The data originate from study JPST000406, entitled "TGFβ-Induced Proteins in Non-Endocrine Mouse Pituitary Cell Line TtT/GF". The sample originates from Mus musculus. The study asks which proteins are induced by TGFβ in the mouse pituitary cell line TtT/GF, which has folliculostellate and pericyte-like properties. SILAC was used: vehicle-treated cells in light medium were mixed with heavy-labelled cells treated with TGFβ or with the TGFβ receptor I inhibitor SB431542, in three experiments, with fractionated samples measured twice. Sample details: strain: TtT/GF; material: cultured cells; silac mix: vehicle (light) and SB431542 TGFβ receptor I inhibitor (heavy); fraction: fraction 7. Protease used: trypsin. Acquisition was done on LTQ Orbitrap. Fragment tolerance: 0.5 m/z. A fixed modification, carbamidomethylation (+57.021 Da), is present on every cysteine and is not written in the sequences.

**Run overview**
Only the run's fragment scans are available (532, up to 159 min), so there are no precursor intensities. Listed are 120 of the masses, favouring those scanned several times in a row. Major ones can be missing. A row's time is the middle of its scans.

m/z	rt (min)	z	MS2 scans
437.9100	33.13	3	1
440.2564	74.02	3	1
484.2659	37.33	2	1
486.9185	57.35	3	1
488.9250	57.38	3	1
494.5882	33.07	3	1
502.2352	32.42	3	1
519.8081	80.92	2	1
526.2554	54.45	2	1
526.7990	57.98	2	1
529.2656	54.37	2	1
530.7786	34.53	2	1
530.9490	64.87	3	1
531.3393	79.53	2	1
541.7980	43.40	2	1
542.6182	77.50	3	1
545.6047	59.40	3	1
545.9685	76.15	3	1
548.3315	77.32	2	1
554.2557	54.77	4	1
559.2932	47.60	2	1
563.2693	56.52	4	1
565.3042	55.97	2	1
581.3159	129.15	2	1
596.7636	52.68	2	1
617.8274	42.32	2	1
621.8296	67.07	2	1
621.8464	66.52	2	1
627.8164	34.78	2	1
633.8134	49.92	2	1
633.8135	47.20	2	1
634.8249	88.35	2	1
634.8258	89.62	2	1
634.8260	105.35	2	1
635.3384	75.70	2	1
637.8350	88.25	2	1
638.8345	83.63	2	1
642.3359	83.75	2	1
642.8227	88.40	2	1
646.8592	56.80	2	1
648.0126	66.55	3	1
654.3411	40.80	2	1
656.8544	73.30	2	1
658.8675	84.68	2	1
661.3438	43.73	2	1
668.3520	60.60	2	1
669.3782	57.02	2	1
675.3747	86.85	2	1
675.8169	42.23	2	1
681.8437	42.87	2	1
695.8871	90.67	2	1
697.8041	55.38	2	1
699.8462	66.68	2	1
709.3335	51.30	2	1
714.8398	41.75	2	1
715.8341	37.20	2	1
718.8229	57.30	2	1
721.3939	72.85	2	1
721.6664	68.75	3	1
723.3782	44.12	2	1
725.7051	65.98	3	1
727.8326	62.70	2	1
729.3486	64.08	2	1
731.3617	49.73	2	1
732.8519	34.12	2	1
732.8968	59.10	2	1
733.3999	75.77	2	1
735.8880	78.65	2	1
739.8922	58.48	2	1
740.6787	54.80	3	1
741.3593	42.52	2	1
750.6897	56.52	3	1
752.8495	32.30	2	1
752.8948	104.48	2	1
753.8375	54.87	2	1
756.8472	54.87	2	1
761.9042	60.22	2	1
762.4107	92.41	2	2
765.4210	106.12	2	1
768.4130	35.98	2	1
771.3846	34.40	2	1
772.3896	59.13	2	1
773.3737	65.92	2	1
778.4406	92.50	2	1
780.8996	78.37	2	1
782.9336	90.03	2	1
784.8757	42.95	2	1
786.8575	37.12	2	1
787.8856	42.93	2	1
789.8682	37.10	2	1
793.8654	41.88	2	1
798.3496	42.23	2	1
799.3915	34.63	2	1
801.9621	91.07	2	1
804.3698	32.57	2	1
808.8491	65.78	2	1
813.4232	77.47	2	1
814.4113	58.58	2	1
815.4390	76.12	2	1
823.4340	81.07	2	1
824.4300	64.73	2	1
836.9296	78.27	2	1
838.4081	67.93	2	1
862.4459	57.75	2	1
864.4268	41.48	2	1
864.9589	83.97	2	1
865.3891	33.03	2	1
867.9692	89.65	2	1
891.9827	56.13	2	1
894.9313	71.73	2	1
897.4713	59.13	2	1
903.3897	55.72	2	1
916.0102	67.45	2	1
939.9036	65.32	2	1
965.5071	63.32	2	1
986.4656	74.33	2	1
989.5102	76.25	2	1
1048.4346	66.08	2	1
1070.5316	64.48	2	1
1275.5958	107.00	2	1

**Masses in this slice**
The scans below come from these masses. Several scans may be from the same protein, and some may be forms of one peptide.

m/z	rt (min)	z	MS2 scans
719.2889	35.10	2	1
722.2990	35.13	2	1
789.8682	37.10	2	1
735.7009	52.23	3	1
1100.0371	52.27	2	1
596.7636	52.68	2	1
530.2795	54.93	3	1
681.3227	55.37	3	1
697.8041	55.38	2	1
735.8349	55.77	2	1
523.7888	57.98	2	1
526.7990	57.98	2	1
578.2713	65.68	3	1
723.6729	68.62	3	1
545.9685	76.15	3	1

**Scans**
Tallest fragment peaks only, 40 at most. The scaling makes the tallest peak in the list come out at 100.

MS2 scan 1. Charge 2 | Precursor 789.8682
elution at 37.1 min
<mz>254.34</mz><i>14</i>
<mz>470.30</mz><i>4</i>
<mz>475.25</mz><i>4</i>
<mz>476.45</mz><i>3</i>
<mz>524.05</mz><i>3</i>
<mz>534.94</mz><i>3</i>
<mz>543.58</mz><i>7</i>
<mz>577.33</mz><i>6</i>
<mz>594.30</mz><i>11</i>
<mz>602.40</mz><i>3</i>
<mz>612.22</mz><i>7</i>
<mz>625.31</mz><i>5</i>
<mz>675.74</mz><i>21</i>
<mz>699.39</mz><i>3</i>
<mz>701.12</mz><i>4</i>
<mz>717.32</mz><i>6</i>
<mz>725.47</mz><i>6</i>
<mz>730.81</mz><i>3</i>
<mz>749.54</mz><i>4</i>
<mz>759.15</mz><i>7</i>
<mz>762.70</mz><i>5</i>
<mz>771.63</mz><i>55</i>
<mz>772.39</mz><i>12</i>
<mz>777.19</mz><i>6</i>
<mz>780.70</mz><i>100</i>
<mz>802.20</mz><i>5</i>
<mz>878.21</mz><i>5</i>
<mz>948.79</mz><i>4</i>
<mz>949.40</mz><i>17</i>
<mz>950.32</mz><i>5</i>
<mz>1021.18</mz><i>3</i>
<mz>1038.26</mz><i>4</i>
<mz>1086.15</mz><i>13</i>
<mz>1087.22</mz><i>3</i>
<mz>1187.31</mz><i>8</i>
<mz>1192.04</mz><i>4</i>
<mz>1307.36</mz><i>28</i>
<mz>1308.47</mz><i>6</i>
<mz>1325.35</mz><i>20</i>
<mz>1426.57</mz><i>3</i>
Top candidate: EVYTHFTCATDTK[+6.0201]
Confidence: confident
Not ruled out: none close
Source protein: Guanine nucleotide-binding protein G(i) subunit alpha-3 (Gnai3, Q9DC51)
Annotated peaks: 254.34: y2, 470.30: y4, 701.12: y6, 802.20: y7, 949.40: y8, 1086.15: y9, 543.58: y9++, 1187.31: y10, 594.30: y10++, 675.74: y11++, 725.47: y12++, 777.19: b6, 878.21: b7, 1038.26: b8, 1325.35: b11, 1426.57: b12, 524.05: y5-NH3, 612.22: b5-H2O, 759.15: b6-H2O, 1307.36: b11-H2O, 780.70: precursor-H2O++, 950.32: y8 M+1, 1087.22: y9 M+1, 1308.47: b11-H2O M+1

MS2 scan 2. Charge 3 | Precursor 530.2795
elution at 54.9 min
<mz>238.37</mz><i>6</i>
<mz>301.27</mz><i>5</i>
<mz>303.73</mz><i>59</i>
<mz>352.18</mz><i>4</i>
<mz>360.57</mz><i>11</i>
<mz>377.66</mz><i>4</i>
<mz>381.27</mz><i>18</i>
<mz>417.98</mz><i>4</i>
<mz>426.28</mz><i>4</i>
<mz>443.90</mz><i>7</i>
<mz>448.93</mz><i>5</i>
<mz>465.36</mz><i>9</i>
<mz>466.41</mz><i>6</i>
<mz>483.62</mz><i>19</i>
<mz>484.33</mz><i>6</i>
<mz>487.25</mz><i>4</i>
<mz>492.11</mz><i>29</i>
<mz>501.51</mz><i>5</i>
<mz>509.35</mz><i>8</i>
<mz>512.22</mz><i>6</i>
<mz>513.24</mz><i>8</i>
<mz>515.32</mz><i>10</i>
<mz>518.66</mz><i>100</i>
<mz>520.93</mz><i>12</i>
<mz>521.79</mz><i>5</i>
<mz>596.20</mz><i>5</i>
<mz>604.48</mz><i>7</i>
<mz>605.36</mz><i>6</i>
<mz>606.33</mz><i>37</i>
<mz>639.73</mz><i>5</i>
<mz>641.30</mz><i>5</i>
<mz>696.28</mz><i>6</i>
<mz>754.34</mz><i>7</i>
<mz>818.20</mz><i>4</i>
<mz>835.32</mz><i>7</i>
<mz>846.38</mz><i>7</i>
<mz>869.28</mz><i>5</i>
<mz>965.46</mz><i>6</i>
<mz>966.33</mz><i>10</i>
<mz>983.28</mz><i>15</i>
Top candidate: FHQLDIDNPQSIR[+6.0201]
Confidence: confident
Not ruled out: none close
Source protein: Carbonyl reductase [NADPH] 1 (Cbr1, P48758)
Annotated peaks: 381.27: y3, 509.35: y4, 606.33: y5, 303.73: y5++, 360.57: y6++, 835.32: y7, 641.30: b5, 754.34: b6, 377.66: b6++, 869.28: b7, 983.28: b8, 965.46: b8-H2O, 966.33: b8-NH3, 483.62: b8-H2O++ or b8-NH3++, 492.11: b8++ or y4-NH3

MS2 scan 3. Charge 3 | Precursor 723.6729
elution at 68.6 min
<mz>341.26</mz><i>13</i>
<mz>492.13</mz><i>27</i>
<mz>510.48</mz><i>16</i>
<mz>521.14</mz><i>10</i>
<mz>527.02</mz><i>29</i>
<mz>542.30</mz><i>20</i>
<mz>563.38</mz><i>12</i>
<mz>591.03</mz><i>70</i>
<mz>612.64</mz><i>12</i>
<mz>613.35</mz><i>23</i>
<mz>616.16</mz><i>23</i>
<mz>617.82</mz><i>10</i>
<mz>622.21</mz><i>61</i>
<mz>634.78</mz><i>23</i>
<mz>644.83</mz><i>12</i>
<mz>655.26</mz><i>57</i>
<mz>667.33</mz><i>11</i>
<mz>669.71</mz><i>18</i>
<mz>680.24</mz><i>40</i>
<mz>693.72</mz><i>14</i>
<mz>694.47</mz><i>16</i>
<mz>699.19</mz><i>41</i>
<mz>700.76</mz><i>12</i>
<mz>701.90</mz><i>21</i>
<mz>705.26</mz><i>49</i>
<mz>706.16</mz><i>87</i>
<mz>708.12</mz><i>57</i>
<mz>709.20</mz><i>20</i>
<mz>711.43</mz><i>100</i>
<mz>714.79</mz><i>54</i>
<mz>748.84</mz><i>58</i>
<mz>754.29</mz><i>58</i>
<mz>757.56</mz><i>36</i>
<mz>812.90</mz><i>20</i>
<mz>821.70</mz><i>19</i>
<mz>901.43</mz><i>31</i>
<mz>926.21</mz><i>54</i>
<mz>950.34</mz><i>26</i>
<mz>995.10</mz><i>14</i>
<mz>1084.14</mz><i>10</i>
Top candidate: GPQLFHMDPSGTFVQCDAR[+6.0201]
Confidence: probable
Not ruled out: none close
Source protein: Proteasome subunit alpha type-5 (Psma5, Q9Z2U1)
Annotated peaks: 527.02: y4, 655.26: y5, 754.29: y6, 901.43: y7, 622.21: y11++, 926.21: b8, 634.78: b12++, 708.12: b13++, 757.56: b14++, 821.70: b15++, 995.10: b18++, 521.14: y9-H2O++, 613.35: y11-H2O++, 748.84: b14-H2O++, 812.90: b15-H2O++, 950.34: b17-H2O++, 680.24: b6 or y12++

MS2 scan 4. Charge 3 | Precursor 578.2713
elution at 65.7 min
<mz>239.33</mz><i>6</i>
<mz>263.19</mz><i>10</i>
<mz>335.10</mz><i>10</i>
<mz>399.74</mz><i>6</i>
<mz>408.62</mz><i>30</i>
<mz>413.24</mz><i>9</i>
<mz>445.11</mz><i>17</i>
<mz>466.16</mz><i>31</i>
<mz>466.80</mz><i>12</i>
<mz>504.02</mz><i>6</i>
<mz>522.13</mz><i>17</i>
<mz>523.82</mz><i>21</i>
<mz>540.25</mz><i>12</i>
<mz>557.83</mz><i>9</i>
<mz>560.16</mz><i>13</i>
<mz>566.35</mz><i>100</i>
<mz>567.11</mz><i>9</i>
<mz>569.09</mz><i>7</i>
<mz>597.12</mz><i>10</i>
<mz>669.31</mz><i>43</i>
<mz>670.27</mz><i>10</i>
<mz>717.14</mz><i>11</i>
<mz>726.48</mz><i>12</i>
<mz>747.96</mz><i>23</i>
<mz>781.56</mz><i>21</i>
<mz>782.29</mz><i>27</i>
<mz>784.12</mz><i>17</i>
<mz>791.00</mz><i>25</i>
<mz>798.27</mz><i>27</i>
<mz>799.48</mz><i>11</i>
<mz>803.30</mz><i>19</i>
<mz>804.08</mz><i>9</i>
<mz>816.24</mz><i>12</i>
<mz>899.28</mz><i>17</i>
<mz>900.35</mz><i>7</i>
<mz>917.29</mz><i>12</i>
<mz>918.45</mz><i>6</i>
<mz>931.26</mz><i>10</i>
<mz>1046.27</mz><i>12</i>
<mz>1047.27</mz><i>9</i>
Top candidate: HTTSIFDDFSHYEK[+6.0201]
Confidence: confident
Not ruled out: none close
Source protein: YTH domain-containing family protein 1 (Ythdf1, P59326) (or a close relative)
Annotated peaks: 445.11: y3, 669.31: y5, 816.24: y6, 408.62: y6++, 931.26: y7, 466.16: y7++, 1046.27: y8, 597.12: y9++, 747.96: y12++, 540.25: b5, 917.29: b8, 726.48: b12++, 791.00: b13++, 399.74: y6-H2O++, 522.13: b5-H2O, 899.28: b8-H2O, 335.10: y5++ or b6-H2O++, 523.82: y8++ or b9-H2O++, 798.27: y13++ or y6-H2O, 670.27: y5 M+1, 900.35: b8-H2O M+1, 918.45: b8 M+1, 1047.27: y8 M+1

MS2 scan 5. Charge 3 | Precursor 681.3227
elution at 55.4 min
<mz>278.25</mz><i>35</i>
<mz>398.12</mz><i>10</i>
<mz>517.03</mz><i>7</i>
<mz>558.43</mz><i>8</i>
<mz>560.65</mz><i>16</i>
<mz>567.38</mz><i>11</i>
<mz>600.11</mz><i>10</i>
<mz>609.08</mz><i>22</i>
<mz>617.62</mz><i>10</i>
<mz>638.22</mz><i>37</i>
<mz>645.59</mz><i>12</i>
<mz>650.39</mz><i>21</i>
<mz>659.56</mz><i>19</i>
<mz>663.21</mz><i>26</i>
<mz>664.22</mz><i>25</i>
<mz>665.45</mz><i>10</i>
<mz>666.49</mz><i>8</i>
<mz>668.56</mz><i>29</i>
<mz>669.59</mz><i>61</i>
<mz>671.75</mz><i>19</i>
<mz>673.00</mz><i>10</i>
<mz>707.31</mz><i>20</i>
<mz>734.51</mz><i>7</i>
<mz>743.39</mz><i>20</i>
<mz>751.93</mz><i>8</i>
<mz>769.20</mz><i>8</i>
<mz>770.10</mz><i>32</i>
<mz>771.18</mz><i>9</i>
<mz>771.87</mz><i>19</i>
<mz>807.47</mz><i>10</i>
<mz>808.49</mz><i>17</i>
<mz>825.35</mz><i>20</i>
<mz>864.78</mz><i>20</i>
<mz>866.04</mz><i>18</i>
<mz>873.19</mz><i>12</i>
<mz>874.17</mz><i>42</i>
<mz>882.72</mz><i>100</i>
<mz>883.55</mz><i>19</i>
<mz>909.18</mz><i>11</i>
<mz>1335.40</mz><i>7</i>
Top candidate: YFLNHNDQTTTWQDPR[+6.0201]
Confidence: probable
Not ruled out: none close
Source protein: Transcriptional coactivator YAP1 (Yap1, P46938)
Annotated peaks: 278.25: y2, 707.31: y5, 808.49: y6, 517.03: b8++, 567.38: b9++, 617.62: b10++, 1335.40: b11, 668.56: b11++, 825.35: b13++, 882.72: b14++, 558.43: b9-H2O++, 609.08: b10-H2O++, 659.56: b11-H2O++, 874.17: b14-H2O++

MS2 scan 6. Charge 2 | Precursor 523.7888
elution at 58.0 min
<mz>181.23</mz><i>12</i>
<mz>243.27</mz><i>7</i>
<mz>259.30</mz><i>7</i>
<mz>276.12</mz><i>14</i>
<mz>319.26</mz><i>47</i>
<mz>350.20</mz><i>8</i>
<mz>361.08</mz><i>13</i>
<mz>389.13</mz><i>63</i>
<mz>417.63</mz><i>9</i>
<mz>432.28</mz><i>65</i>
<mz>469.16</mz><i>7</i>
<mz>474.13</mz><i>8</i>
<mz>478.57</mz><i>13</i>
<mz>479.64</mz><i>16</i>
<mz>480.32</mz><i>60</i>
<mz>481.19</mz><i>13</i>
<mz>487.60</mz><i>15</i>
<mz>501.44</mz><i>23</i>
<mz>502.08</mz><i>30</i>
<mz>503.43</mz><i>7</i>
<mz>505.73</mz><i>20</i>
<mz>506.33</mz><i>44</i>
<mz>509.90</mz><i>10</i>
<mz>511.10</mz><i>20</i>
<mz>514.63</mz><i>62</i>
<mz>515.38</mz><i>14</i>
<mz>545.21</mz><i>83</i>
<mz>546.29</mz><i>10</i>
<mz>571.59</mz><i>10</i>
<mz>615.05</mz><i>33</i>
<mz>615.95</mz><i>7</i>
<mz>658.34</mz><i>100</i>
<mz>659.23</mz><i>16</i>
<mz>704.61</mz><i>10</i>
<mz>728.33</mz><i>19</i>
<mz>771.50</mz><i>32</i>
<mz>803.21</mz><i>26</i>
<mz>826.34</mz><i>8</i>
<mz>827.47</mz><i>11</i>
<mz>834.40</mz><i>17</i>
Top candidate: CDIIIISGR
Confidence: confident
Not ruled out: none close
Source protein: Vigilin (Hdlbp, Q8VDJ3)
Annotated peaks: 319.26: y3, 432.28: y4, 545.21: y5, 658.34: y6, 771.50: y7, 276.12: b2, 389.13: b3, 502.08: b4, 615.05: b5, 728.33: b6, 361.08: a3, 474.13: a4, 514.63: precursor-H2O++, 546.29: y5 M+1, 615.95: b5 M+1, 659.23: y6 M+1

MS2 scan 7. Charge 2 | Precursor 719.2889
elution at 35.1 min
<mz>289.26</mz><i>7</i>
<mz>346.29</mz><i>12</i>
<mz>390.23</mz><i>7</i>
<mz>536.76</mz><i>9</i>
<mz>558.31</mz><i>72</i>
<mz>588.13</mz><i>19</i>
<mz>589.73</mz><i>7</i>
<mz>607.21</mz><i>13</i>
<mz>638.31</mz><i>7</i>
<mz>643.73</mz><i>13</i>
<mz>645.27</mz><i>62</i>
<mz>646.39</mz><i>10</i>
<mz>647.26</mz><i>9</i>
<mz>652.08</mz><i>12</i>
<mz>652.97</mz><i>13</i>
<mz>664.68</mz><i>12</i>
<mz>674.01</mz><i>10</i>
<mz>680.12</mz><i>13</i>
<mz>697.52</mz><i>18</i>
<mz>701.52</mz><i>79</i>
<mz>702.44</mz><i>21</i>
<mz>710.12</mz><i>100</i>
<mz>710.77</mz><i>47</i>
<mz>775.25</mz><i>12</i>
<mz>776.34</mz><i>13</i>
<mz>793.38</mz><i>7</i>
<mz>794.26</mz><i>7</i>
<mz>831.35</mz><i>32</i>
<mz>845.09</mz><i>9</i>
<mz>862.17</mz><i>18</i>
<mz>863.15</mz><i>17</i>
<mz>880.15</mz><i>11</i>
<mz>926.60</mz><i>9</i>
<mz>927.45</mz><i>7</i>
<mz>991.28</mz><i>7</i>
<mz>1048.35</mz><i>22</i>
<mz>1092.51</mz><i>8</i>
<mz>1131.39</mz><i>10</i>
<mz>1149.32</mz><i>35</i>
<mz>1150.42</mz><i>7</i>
Top candidate: CQTGCWSPDGNR
Confidence: confident
Not ruled out: none close
Source protein: Aladin (Aaas, P58742)
Annotated peaks: 346.29: y3, 558.31: y5, 645.27: y6, 831.35: y7, 991.28: y8, 1048.35: y9, 390.23: b3, 607.21: b5, 793.38: b6, 880.15: b7, 1092.51: b9, 775.25: b6-H2O, 776.34: b6-NH3, 862.17: b7-H2O, 1131.39: b10-H2O or y10-H2O, 1149.32: y10 or b10, 710.12: precursor-H2O++, 646.39: y6 M+1

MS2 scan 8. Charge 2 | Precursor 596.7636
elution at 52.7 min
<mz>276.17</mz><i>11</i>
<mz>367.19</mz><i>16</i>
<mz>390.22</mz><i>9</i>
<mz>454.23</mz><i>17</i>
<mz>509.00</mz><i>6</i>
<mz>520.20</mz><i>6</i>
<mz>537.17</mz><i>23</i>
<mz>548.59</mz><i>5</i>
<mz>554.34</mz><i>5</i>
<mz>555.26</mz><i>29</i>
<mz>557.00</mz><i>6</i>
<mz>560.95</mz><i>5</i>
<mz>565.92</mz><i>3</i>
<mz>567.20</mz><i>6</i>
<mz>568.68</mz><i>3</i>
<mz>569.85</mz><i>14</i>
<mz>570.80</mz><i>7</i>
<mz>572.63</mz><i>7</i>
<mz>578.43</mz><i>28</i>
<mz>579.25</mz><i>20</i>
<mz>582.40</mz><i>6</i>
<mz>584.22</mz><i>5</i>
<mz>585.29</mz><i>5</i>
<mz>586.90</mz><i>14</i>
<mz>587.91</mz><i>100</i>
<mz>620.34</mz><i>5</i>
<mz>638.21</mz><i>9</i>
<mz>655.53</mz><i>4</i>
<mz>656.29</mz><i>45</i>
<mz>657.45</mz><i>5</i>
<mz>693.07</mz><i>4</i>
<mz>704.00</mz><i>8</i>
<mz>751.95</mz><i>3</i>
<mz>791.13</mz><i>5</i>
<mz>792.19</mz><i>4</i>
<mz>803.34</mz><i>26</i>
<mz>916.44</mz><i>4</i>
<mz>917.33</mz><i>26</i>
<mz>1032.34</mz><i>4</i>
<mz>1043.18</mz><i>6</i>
Top candidate: CDNFTTSWR[+6.0201]
Confidence: confident
Not ruled out: none close
Source protein: Plectin (Plec, Q9QXS1)
Annotated peaks: 367.19: y2, 454.23: y3, 555.26: y4, 656.29: y5, 803.34: y6, 917.33: y7, 1032.34: y8, 276.17: b2, 390.22: b3, 537.17: b4, 638.21: b5, 520.20: b4-NH3, 620.34: b5-H2O, 587.91: precursor-H2O++, 657.45: y5 M+1

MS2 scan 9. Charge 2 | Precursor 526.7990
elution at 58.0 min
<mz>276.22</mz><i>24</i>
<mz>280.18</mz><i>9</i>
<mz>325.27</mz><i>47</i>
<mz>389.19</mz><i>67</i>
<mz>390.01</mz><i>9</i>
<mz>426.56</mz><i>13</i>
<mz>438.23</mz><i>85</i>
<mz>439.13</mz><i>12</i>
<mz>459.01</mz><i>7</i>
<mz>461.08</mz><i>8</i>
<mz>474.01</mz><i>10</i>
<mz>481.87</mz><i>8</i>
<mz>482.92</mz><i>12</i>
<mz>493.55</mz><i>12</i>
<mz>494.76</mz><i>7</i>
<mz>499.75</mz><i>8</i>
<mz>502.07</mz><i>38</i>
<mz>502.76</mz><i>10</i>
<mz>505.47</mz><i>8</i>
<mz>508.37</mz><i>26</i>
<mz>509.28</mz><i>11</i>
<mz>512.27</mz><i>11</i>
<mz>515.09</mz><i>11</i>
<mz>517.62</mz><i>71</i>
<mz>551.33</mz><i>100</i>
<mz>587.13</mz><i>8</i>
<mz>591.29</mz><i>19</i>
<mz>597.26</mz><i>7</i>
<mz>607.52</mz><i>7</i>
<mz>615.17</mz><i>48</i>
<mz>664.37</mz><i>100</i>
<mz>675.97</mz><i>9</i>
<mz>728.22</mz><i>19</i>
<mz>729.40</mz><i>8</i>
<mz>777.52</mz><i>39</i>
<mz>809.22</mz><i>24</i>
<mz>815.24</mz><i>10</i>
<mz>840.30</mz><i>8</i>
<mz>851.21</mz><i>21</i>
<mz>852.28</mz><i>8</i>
Against scan 6, this peptide measures about 6.02 Da heavier. Shared peaks include that scan's b3, b4, b5 and b6. Moved by the same mass: that scan's y3 to 325.27, y4 to 438.23, y5 to 551.33, y6 to 664.37, y7 to 777.52.
Top candidate: CDIIIISGR[+6.0201]
Confidence: confident
Not ruled out: none close
Source protein: Vigilin (Hdlbp, Q8VDJ3)
Annotated peaks: 325.27: y3, 438.23: y4, 551.33: y5, 664.37: y6, 777.52: y7, 389.19: b3, 502.07: b4, 615.17: b5, 728.22: b6, 815.24: b7, 597.26: b5-H2O, 276.22: y5++ or b2, 517.62: precursor-H2O++, 390.01: b3 M+1, 439.13: y4 M+1, 729.40: b6 M+1

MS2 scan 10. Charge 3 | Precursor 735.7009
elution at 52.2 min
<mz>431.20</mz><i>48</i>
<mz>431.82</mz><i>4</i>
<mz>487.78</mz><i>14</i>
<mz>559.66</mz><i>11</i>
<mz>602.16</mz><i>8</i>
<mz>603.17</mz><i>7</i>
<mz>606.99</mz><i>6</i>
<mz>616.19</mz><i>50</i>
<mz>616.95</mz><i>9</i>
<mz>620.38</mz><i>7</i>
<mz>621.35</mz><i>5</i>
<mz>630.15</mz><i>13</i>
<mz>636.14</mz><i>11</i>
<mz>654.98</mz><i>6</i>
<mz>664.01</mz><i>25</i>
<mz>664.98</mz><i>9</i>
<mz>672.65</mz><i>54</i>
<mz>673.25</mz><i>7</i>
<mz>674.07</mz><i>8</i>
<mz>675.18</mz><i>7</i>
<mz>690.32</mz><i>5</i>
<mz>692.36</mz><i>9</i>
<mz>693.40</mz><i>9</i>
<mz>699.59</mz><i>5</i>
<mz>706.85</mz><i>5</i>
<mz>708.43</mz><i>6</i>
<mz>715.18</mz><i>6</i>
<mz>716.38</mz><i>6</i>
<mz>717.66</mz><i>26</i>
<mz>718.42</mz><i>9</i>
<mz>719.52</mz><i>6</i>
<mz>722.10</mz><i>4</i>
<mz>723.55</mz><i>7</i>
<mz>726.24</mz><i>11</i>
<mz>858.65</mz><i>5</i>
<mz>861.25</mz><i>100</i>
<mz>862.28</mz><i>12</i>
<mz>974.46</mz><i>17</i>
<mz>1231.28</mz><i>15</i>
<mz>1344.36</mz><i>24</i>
Top candidate: NTNDANSCQIIIPQNQVNR[+6.0201]
Confidence: probable
Not ruled out: none close
Source protein: Rab GDP dissociation inhibitor beta (Gdi2, Q61598) (or a close relative)
Annotated peaks: 636.14: y5, 861.25: y7, 431.20: y7++, 974.46: y8, 487.78: y8++, 630.15: b6, 559.66: b10++, 1231.28: b11, 616.19: b11++, 1344.36: b12, 672.65: b12++, 606.99: b11-H2O++, 602.16: a6, 862.28: y7 M+1

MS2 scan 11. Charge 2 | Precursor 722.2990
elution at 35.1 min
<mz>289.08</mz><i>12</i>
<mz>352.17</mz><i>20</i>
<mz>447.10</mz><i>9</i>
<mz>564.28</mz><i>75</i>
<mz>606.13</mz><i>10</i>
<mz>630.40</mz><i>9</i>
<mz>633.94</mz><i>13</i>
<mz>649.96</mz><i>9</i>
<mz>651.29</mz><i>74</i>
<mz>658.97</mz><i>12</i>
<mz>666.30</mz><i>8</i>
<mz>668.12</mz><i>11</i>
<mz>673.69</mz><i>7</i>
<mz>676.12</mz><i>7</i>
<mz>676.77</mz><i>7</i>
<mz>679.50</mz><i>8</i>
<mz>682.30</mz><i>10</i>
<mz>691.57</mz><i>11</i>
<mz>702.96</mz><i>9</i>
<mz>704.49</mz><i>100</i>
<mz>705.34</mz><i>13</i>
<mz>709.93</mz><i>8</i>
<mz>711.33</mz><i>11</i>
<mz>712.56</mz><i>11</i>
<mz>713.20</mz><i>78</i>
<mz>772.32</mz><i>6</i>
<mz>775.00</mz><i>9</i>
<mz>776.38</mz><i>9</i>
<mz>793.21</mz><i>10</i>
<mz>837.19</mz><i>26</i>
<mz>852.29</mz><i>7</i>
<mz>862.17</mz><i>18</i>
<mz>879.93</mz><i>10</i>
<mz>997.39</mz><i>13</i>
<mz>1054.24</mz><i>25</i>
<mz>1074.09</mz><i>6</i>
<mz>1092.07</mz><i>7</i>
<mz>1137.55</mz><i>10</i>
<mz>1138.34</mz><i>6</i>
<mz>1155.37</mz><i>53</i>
Compared with scan 7, the neutral mass is about 6.02 Da heavier. Recurring here: scan 7's b6. Moved by the same mass: scan 7's y3 to 352.17, y5 to 564.28, y6 to 651.29, y8 to 997.39.
Top candidate: CQTGCWSPDGNR[+6.0201]
Confidence: confident
Not ruled out: none close
Source protein: Aladin (Aaas, P58742)
Annotated peaks: 352.17: y3, 564.28: y5, 651.29: y6, 997.39: y8, 1155.37: y10, 289.08: b2, 447.10: b4, 793.21: b6, 862.17: b7-H2O, 852.29: a7, 713.20: precursor-H2O++

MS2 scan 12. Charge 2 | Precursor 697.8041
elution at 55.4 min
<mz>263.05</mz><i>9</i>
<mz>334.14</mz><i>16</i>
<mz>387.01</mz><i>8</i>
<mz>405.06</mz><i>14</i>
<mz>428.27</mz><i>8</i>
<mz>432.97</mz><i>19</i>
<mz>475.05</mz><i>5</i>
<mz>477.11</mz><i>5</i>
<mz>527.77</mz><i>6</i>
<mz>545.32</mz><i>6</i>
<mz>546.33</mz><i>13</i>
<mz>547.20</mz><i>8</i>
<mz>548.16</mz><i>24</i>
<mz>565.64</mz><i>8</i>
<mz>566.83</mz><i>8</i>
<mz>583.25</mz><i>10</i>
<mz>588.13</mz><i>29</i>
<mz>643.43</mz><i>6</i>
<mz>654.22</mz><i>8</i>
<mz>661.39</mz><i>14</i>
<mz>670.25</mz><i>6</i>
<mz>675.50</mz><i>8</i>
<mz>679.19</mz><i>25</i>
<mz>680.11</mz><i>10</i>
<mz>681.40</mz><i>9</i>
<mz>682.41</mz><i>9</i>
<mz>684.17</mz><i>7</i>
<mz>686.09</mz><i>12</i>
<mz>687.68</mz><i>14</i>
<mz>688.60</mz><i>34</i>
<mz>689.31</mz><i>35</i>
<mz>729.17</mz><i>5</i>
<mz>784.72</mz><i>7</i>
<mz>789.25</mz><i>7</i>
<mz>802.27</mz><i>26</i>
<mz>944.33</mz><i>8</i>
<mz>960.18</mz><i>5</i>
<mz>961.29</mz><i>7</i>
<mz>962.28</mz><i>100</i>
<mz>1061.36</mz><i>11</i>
Top candidate: FDAVCLTCCSR[+6.0201]
Confidence: confident
Not ruled out: none close
Source protein: SUMO-activating enzyme subunit 1 (Sae1, Q9R1T2)
Annotated peaks: 428.27: y3, 588.13: y4, 802.27: y6, 962.28: y7, 1061.36: y8, 263.05: b2, 334.14: b3, 944.33: y7-H2O, 789.25: b7-H2O, 405.06: a4, 688.60: precursor-H2O++

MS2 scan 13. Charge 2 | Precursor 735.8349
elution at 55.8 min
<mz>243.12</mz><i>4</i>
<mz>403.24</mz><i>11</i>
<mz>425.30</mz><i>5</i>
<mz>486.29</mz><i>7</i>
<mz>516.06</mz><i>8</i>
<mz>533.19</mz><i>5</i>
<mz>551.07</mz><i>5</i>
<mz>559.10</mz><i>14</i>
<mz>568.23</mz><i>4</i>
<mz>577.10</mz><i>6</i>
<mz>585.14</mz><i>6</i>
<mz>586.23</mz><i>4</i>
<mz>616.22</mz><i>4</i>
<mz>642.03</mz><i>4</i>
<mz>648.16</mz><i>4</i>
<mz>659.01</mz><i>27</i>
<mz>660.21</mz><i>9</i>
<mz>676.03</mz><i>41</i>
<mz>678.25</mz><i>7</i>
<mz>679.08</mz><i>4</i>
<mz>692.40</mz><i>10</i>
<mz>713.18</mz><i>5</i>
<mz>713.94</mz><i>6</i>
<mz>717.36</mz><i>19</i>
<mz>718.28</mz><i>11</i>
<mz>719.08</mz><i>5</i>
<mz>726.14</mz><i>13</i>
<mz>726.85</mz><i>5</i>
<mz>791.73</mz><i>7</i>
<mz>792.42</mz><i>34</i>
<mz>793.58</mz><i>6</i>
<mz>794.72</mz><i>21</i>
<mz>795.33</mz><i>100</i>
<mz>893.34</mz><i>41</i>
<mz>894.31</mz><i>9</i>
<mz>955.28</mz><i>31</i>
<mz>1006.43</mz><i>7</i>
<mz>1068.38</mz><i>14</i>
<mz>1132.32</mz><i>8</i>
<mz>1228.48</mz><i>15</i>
Top candidate: NQCLCPPDFTGR[+6.0201]
Confidence: confident
Not ruled out: none close
Source protein: Latent-transforming growth factor beta-binding protein 3 (Ltbp3, Q61810)
Annotated peaks: 486.29: y4, 795.33: y7, 955.28: y8, 1068.38: y9, 1228.48: y10, 243.12: b2, 516.06: b4, 676.03: b5, 1132.32: b9, 659.01: b5-NH3, 648.16: a5, 726.85: precursor-H2O++, 660.21: b5-NH3 M+1

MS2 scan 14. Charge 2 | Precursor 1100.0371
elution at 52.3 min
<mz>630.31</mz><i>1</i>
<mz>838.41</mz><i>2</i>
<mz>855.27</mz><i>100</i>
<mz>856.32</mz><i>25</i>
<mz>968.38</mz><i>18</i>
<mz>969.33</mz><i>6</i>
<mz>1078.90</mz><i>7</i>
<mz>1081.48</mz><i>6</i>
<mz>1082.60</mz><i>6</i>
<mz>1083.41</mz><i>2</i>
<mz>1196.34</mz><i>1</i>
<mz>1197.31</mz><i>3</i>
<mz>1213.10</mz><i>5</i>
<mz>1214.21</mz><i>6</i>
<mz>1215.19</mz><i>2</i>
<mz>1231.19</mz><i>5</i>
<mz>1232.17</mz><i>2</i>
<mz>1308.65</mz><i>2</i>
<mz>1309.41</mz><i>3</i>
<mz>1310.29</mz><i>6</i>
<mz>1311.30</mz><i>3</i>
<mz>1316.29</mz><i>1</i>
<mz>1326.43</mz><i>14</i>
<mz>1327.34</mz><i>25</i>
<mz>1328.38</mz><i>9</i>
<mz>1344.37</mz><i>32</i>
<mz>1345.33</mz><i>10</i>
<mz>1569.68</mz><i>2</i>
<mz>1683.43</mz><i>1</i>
Against scan 10, this peptide measures about 6.02 Da lighter. The peaks in common include scan 10's b11 and b12. Moved by the same mass: scan 10's y7 to 855.27, y8 to 968.38.
Top candidate: NTNDANSCQIIIPQNQVNR
Confidence: probable
Not ruled out: none close
Source protein: Rab GDP dissociation inhibitor beta (Gdi2, Q61598) (or a close relative)
Annotated peaks: 855.27: y7, 968.38: y8, 1081.48: y9, 1231.19: b11, 1344.37: b12, 1214.21: b11-NH3, 1326.43: b12-H2O, 1327.34: b12-NH3, 856.32: y7 M+1, 969.33: y8 M+1, 1215.19: b11-NH3 M+1, 1232.17: b11 M+1, 1328.38: b12-NH3 M+1, 1345.33: b12 M+1

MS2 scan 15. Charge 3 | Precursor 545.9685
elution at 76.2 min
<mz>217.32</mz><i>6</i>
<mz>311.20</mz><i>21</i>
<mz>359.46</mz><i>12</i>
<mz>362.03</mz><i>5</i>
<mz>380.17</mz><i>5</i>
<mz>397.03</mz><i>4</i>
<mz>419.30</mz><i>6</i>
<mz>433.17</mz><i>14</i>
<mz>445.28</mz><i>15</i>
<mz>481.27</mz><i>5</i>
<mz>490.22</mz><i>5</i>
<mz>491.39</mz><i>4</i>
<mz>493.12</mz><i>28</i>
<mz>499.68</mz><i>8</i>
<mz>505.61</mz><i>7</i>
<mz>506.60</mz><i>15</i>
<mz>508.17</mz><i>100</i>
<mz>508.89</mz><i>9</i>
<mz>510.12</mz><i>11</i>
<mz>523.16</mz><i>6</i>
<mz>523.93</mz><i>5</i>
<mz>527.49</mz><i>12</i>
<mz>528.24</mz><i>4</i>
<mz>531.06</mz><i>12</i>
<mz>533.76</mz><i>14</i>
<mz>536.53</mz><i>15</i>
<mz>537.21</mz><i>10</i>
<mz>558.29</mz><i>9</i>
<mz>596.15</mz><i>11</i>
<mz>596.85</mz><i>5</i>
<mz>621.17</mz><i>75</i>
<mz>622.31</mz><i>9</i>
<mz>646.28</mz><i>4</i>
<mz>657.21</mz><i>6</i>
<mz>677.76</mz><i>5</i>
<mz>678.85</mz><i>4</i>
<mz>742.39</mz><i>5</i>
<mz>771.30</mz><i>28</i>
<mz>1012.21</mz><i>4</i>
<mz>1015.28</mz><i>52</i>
Top candidate: HELLQPFNVLYEK[+6.0201]
Confidence: confident
Not ruled out: none close
Source protein: Proliferation-associated protein 2G4 (Pa2g4, P50580)
Annotated peaks: 445.28: y3, 558.29: y4, 657.21: y5, 771.30: y6, 1015.28: y8, 508.17: y8++, 380.17: b3, 493.12: b4, 621.17: b5, 311.20: b5++, 359.46: b6++, 433.17: b7++, 490.22: b8++, 596.15: b10++, 677.76: b11++, 742.39: b12++, 362.03: b3-H2O, 481.27: b8-H2O++, 499.68: y8-NH3++ or y8-H2O++, 622.31: b5 M+1

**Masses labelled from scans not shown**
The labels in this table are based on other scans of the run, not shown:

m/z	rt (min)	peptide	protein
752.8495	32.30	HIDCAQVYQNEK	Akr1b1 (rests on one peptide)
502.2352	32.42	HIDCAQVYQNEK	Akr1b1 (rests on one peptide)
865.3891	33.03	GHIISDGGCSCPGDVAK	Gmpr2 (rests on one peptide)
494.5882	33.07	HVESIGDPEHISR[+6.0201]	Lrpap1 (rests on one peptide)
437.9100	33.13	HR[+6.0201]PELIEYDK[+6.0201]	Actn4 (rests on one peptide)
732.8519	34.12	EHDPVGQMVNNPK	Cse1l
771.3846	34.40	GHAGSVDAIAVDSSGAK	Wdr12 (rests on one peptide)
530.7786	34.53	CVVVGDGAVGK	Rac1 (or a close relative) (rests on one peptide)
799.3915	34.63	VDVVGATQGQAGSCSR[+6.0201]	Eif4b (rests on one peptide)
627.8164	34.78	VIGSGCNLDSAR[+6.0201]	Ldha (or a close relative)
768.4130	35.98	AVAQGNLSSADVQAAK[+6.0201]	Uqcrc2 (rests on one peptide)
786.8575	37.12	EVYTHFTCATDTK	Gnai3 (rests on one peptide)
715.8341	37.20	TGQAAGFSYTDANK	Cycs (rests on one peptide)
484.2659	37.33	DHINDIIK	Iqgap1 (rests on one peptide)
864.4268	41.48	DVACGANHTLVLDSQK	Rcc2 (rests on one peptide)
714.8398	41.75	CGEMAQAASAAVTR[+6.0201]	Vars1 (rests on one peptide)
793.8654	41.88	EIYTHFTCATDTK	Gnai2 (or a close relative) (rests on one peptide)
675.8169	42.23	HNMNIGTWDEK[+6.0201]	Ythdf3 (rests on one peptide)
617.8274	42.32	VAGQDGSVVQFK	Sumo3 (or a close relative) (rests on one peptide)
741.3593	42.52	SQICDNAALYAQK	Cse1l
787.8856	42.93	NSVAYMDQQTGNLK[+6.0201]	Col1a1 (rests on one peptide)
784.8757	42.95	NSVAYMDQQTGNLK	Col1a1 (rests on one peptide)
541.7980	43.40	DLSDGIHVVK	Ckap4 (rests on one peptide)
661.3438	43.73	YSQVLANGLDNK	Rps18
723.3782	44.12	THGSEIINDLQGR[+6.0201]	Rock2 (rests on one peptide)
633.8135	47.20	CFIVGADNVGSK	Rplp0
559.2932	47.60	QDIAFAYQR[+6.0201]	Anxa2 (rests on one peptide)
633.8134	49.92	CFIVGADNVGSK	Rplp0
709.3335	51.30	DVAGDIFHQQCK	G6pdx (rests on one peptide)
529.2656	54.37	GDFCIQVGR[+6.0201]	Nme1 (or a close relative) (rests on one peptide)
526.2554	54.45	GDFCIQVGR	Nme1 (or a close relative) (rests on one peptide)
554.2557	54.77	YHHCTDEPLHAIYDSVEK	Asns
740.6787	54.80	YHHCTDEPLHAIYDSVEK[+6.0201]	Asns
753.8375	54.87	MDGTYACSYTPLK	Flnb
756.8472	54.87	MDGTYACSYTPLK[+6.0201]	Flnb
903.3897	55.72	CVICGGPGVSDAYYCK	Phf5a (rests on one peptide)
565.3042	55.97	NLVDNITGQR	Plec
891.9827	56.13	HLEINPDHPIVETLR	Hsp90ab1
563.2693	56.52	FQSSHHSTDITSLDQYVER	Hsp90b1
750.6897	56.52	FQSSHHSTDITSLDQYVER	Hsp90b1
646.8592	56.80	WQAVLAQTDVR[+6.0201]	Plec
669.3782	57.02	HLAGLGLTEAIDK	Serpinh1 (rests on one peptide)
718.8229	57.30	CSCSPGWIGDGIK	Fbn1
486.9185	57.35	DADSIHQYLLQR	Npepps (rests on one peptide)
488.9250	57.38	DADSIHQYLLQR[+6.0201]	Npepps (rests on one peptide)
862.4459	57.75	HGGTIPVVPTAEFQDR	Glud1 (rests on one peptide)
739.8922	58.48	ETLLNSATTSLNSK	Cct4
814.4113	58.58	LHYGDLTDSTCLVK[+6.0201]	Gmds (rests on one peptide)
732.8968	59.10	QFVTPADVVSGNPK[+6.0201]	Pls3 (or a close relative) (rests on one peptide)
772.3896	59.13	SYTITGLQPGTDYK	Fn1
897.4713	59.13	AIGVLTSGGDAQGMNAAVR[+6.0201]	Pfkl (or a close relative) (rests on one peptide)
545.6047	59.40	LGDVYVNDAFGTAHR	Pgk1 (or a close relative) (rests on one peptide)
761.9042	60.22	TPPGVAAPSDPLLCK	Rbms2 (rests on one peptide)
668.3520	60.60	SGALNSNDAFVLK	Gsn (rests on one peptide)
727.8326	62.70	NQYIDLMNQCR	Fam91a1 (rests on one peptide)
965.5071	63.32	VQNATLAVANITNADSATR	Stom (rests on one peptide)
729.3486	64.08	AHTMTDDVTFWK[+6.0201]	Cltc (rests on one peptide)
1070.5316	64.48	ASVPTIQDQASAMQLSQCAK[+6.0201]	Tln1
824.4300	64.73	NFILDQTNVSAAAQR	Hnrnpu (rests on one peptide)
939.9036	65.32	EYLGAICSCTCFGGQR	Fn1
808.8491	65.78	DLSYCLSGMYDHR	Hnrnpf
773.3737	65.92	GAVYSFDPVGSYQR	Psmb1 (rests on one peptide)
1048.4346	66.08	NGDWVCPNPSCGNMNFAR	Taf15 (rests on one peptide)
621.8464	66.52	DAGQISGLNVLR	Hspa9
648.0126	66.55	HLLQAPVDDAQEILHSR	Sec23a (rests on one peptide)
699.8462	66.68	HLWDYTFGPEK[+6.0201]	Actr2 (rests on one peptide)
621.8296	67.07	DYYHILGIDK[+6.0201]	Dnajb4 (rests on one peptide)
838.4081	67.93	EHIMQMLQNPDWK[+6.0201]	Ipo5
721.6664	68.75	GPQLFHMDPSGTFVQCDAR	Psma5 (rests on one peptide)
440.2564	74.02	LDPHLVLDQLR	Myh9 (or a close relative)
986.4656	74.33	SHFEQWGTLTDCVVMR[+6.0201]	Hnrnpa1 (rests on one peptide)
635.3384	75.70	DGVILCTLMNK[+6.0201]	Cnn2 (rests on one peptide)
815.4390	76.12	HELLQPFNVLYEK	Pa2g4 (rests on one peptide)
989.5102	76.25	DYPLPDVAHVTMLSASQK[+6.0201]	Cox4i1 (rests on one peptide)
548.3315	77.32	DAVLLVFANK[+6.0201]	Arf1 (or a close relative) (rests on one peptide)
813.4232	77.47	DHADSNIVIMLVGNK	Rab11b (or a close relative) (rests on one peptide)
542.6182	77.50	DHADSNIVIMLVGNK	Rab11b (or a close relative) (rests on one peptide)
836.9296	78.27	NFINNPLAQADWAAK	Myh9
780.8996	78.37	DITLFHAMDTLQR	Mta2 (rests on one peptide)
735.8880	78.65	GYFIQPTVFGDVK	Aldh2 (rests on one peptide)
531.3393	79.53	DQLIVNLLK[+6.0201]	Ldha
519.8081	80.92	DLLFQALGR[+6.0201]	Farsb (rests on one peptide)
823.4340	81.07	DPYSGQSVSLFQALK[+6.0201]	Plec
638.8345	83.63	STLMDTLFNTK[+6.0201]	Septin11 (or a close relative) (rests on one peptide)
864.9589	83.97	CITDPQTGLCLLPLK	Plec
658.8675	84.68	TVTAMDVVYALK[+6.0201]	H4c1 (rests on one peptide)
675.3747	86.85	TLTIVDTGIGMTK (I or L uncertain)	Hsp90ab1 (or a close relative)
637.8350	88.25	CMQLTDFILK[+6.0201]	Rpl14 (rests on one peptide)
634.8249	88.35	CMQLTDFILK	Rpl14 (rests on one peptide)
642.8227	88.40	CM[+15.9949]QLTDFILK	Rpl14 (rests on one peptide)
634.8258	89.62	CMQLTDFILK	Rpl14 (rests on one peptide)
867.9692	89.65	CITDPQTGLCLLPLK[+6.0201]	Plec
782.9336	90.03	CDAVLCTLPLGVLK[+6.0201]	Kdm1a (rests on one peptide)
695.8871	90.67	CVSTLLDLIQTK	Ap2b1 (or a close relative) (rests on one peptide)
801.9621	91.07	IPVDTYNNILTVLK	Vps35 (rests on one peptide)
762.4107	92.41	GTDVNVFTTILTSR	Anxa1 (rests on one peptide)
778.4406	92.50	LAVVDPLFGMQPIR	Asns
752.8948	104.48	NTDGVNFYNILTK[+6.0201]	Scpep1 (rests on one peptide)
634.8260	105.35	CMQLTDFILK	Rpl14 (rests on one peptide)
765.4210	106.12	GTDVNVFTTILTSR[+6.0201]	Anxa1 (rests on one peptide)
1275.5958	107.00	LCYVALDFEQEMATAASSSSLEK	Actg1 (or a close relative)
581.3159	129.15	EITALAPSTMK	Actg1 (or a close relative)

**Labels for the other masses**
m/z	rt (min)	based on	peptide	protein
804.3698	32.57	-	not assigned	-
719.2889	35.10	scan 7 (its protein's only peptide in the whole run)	CQTGCWSPDGNR	Aaas (rests on one peptide)
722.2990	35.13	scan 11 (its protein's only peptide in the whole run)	CQTGCWSPDGNR[+6.0201]	Aaas (rests on one peptide)
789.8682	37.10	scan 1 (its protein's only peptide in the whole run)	EVYTHFTCATDTK[+6.0201]	Gnai3 (rests on one peptide)
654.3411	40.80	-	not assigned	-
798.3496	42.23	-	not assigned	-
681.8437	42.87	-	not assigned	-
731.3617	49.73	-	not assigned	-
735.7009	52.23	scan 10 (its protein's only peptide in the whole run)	NTNDANSCQIIIPQNQVNR[+6.0201]	Gdi2 (or a close relative) (rests on one peptide)
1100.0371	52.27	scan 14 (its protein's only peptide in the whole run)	NTNDANSCQIIIPQNQVNR	Gdi2 (or a close relative) (rests on one peptide)
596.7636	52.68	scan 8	CDNFTTSWR[+6.0201]	Plec
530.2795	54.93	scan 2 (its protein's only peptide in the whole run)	FHQLDIDNPQSIR[+6.0201]	Cbr1 (rests on one peptide)
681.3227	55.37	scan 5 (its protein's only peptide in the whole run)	YFLNHNDQTTTWQDPR[+6.0201]	Yap1 (rests on one peptide)
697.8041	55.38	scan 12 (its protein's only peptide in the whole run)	FDAVCLTCCSR[+6.0201]	Sae1 (rests on one peptide)
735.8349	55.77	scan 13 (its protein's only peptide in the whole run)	NQCLCPPDFTGR[+6.0201]	Ltbp3 (rests on one peptide)
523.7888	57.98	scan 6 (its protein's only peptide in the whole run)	CDIIIISGR	Hdlbp (rests on one peptide)
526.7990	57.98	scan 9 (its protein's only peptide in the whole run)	CDIIIISGR[+6.0201]	Hdlbp (rests on one peptide)
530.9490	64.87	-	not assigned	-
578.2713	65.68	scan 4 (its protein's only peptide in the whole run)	HTTSIFDDFSHYEK[+6.0201]	Ythdf1 (or a close relative) (rests on one peptide)
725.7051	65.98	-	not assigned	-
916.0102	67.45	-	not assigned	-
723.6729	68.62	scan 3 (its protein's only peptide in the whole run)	GPQLFHMDPSGTFVQCDAR[+6.0201]	Psma5 (rests on one peptide)
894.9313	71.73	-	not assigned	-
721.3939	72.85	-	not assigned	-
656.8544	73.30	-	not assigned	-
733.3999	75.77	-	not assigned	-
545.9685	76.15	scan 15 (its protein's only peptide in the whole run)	HELLQPFNVLYEK[+6.0201]	Pa2g4 (rests on one peptide)
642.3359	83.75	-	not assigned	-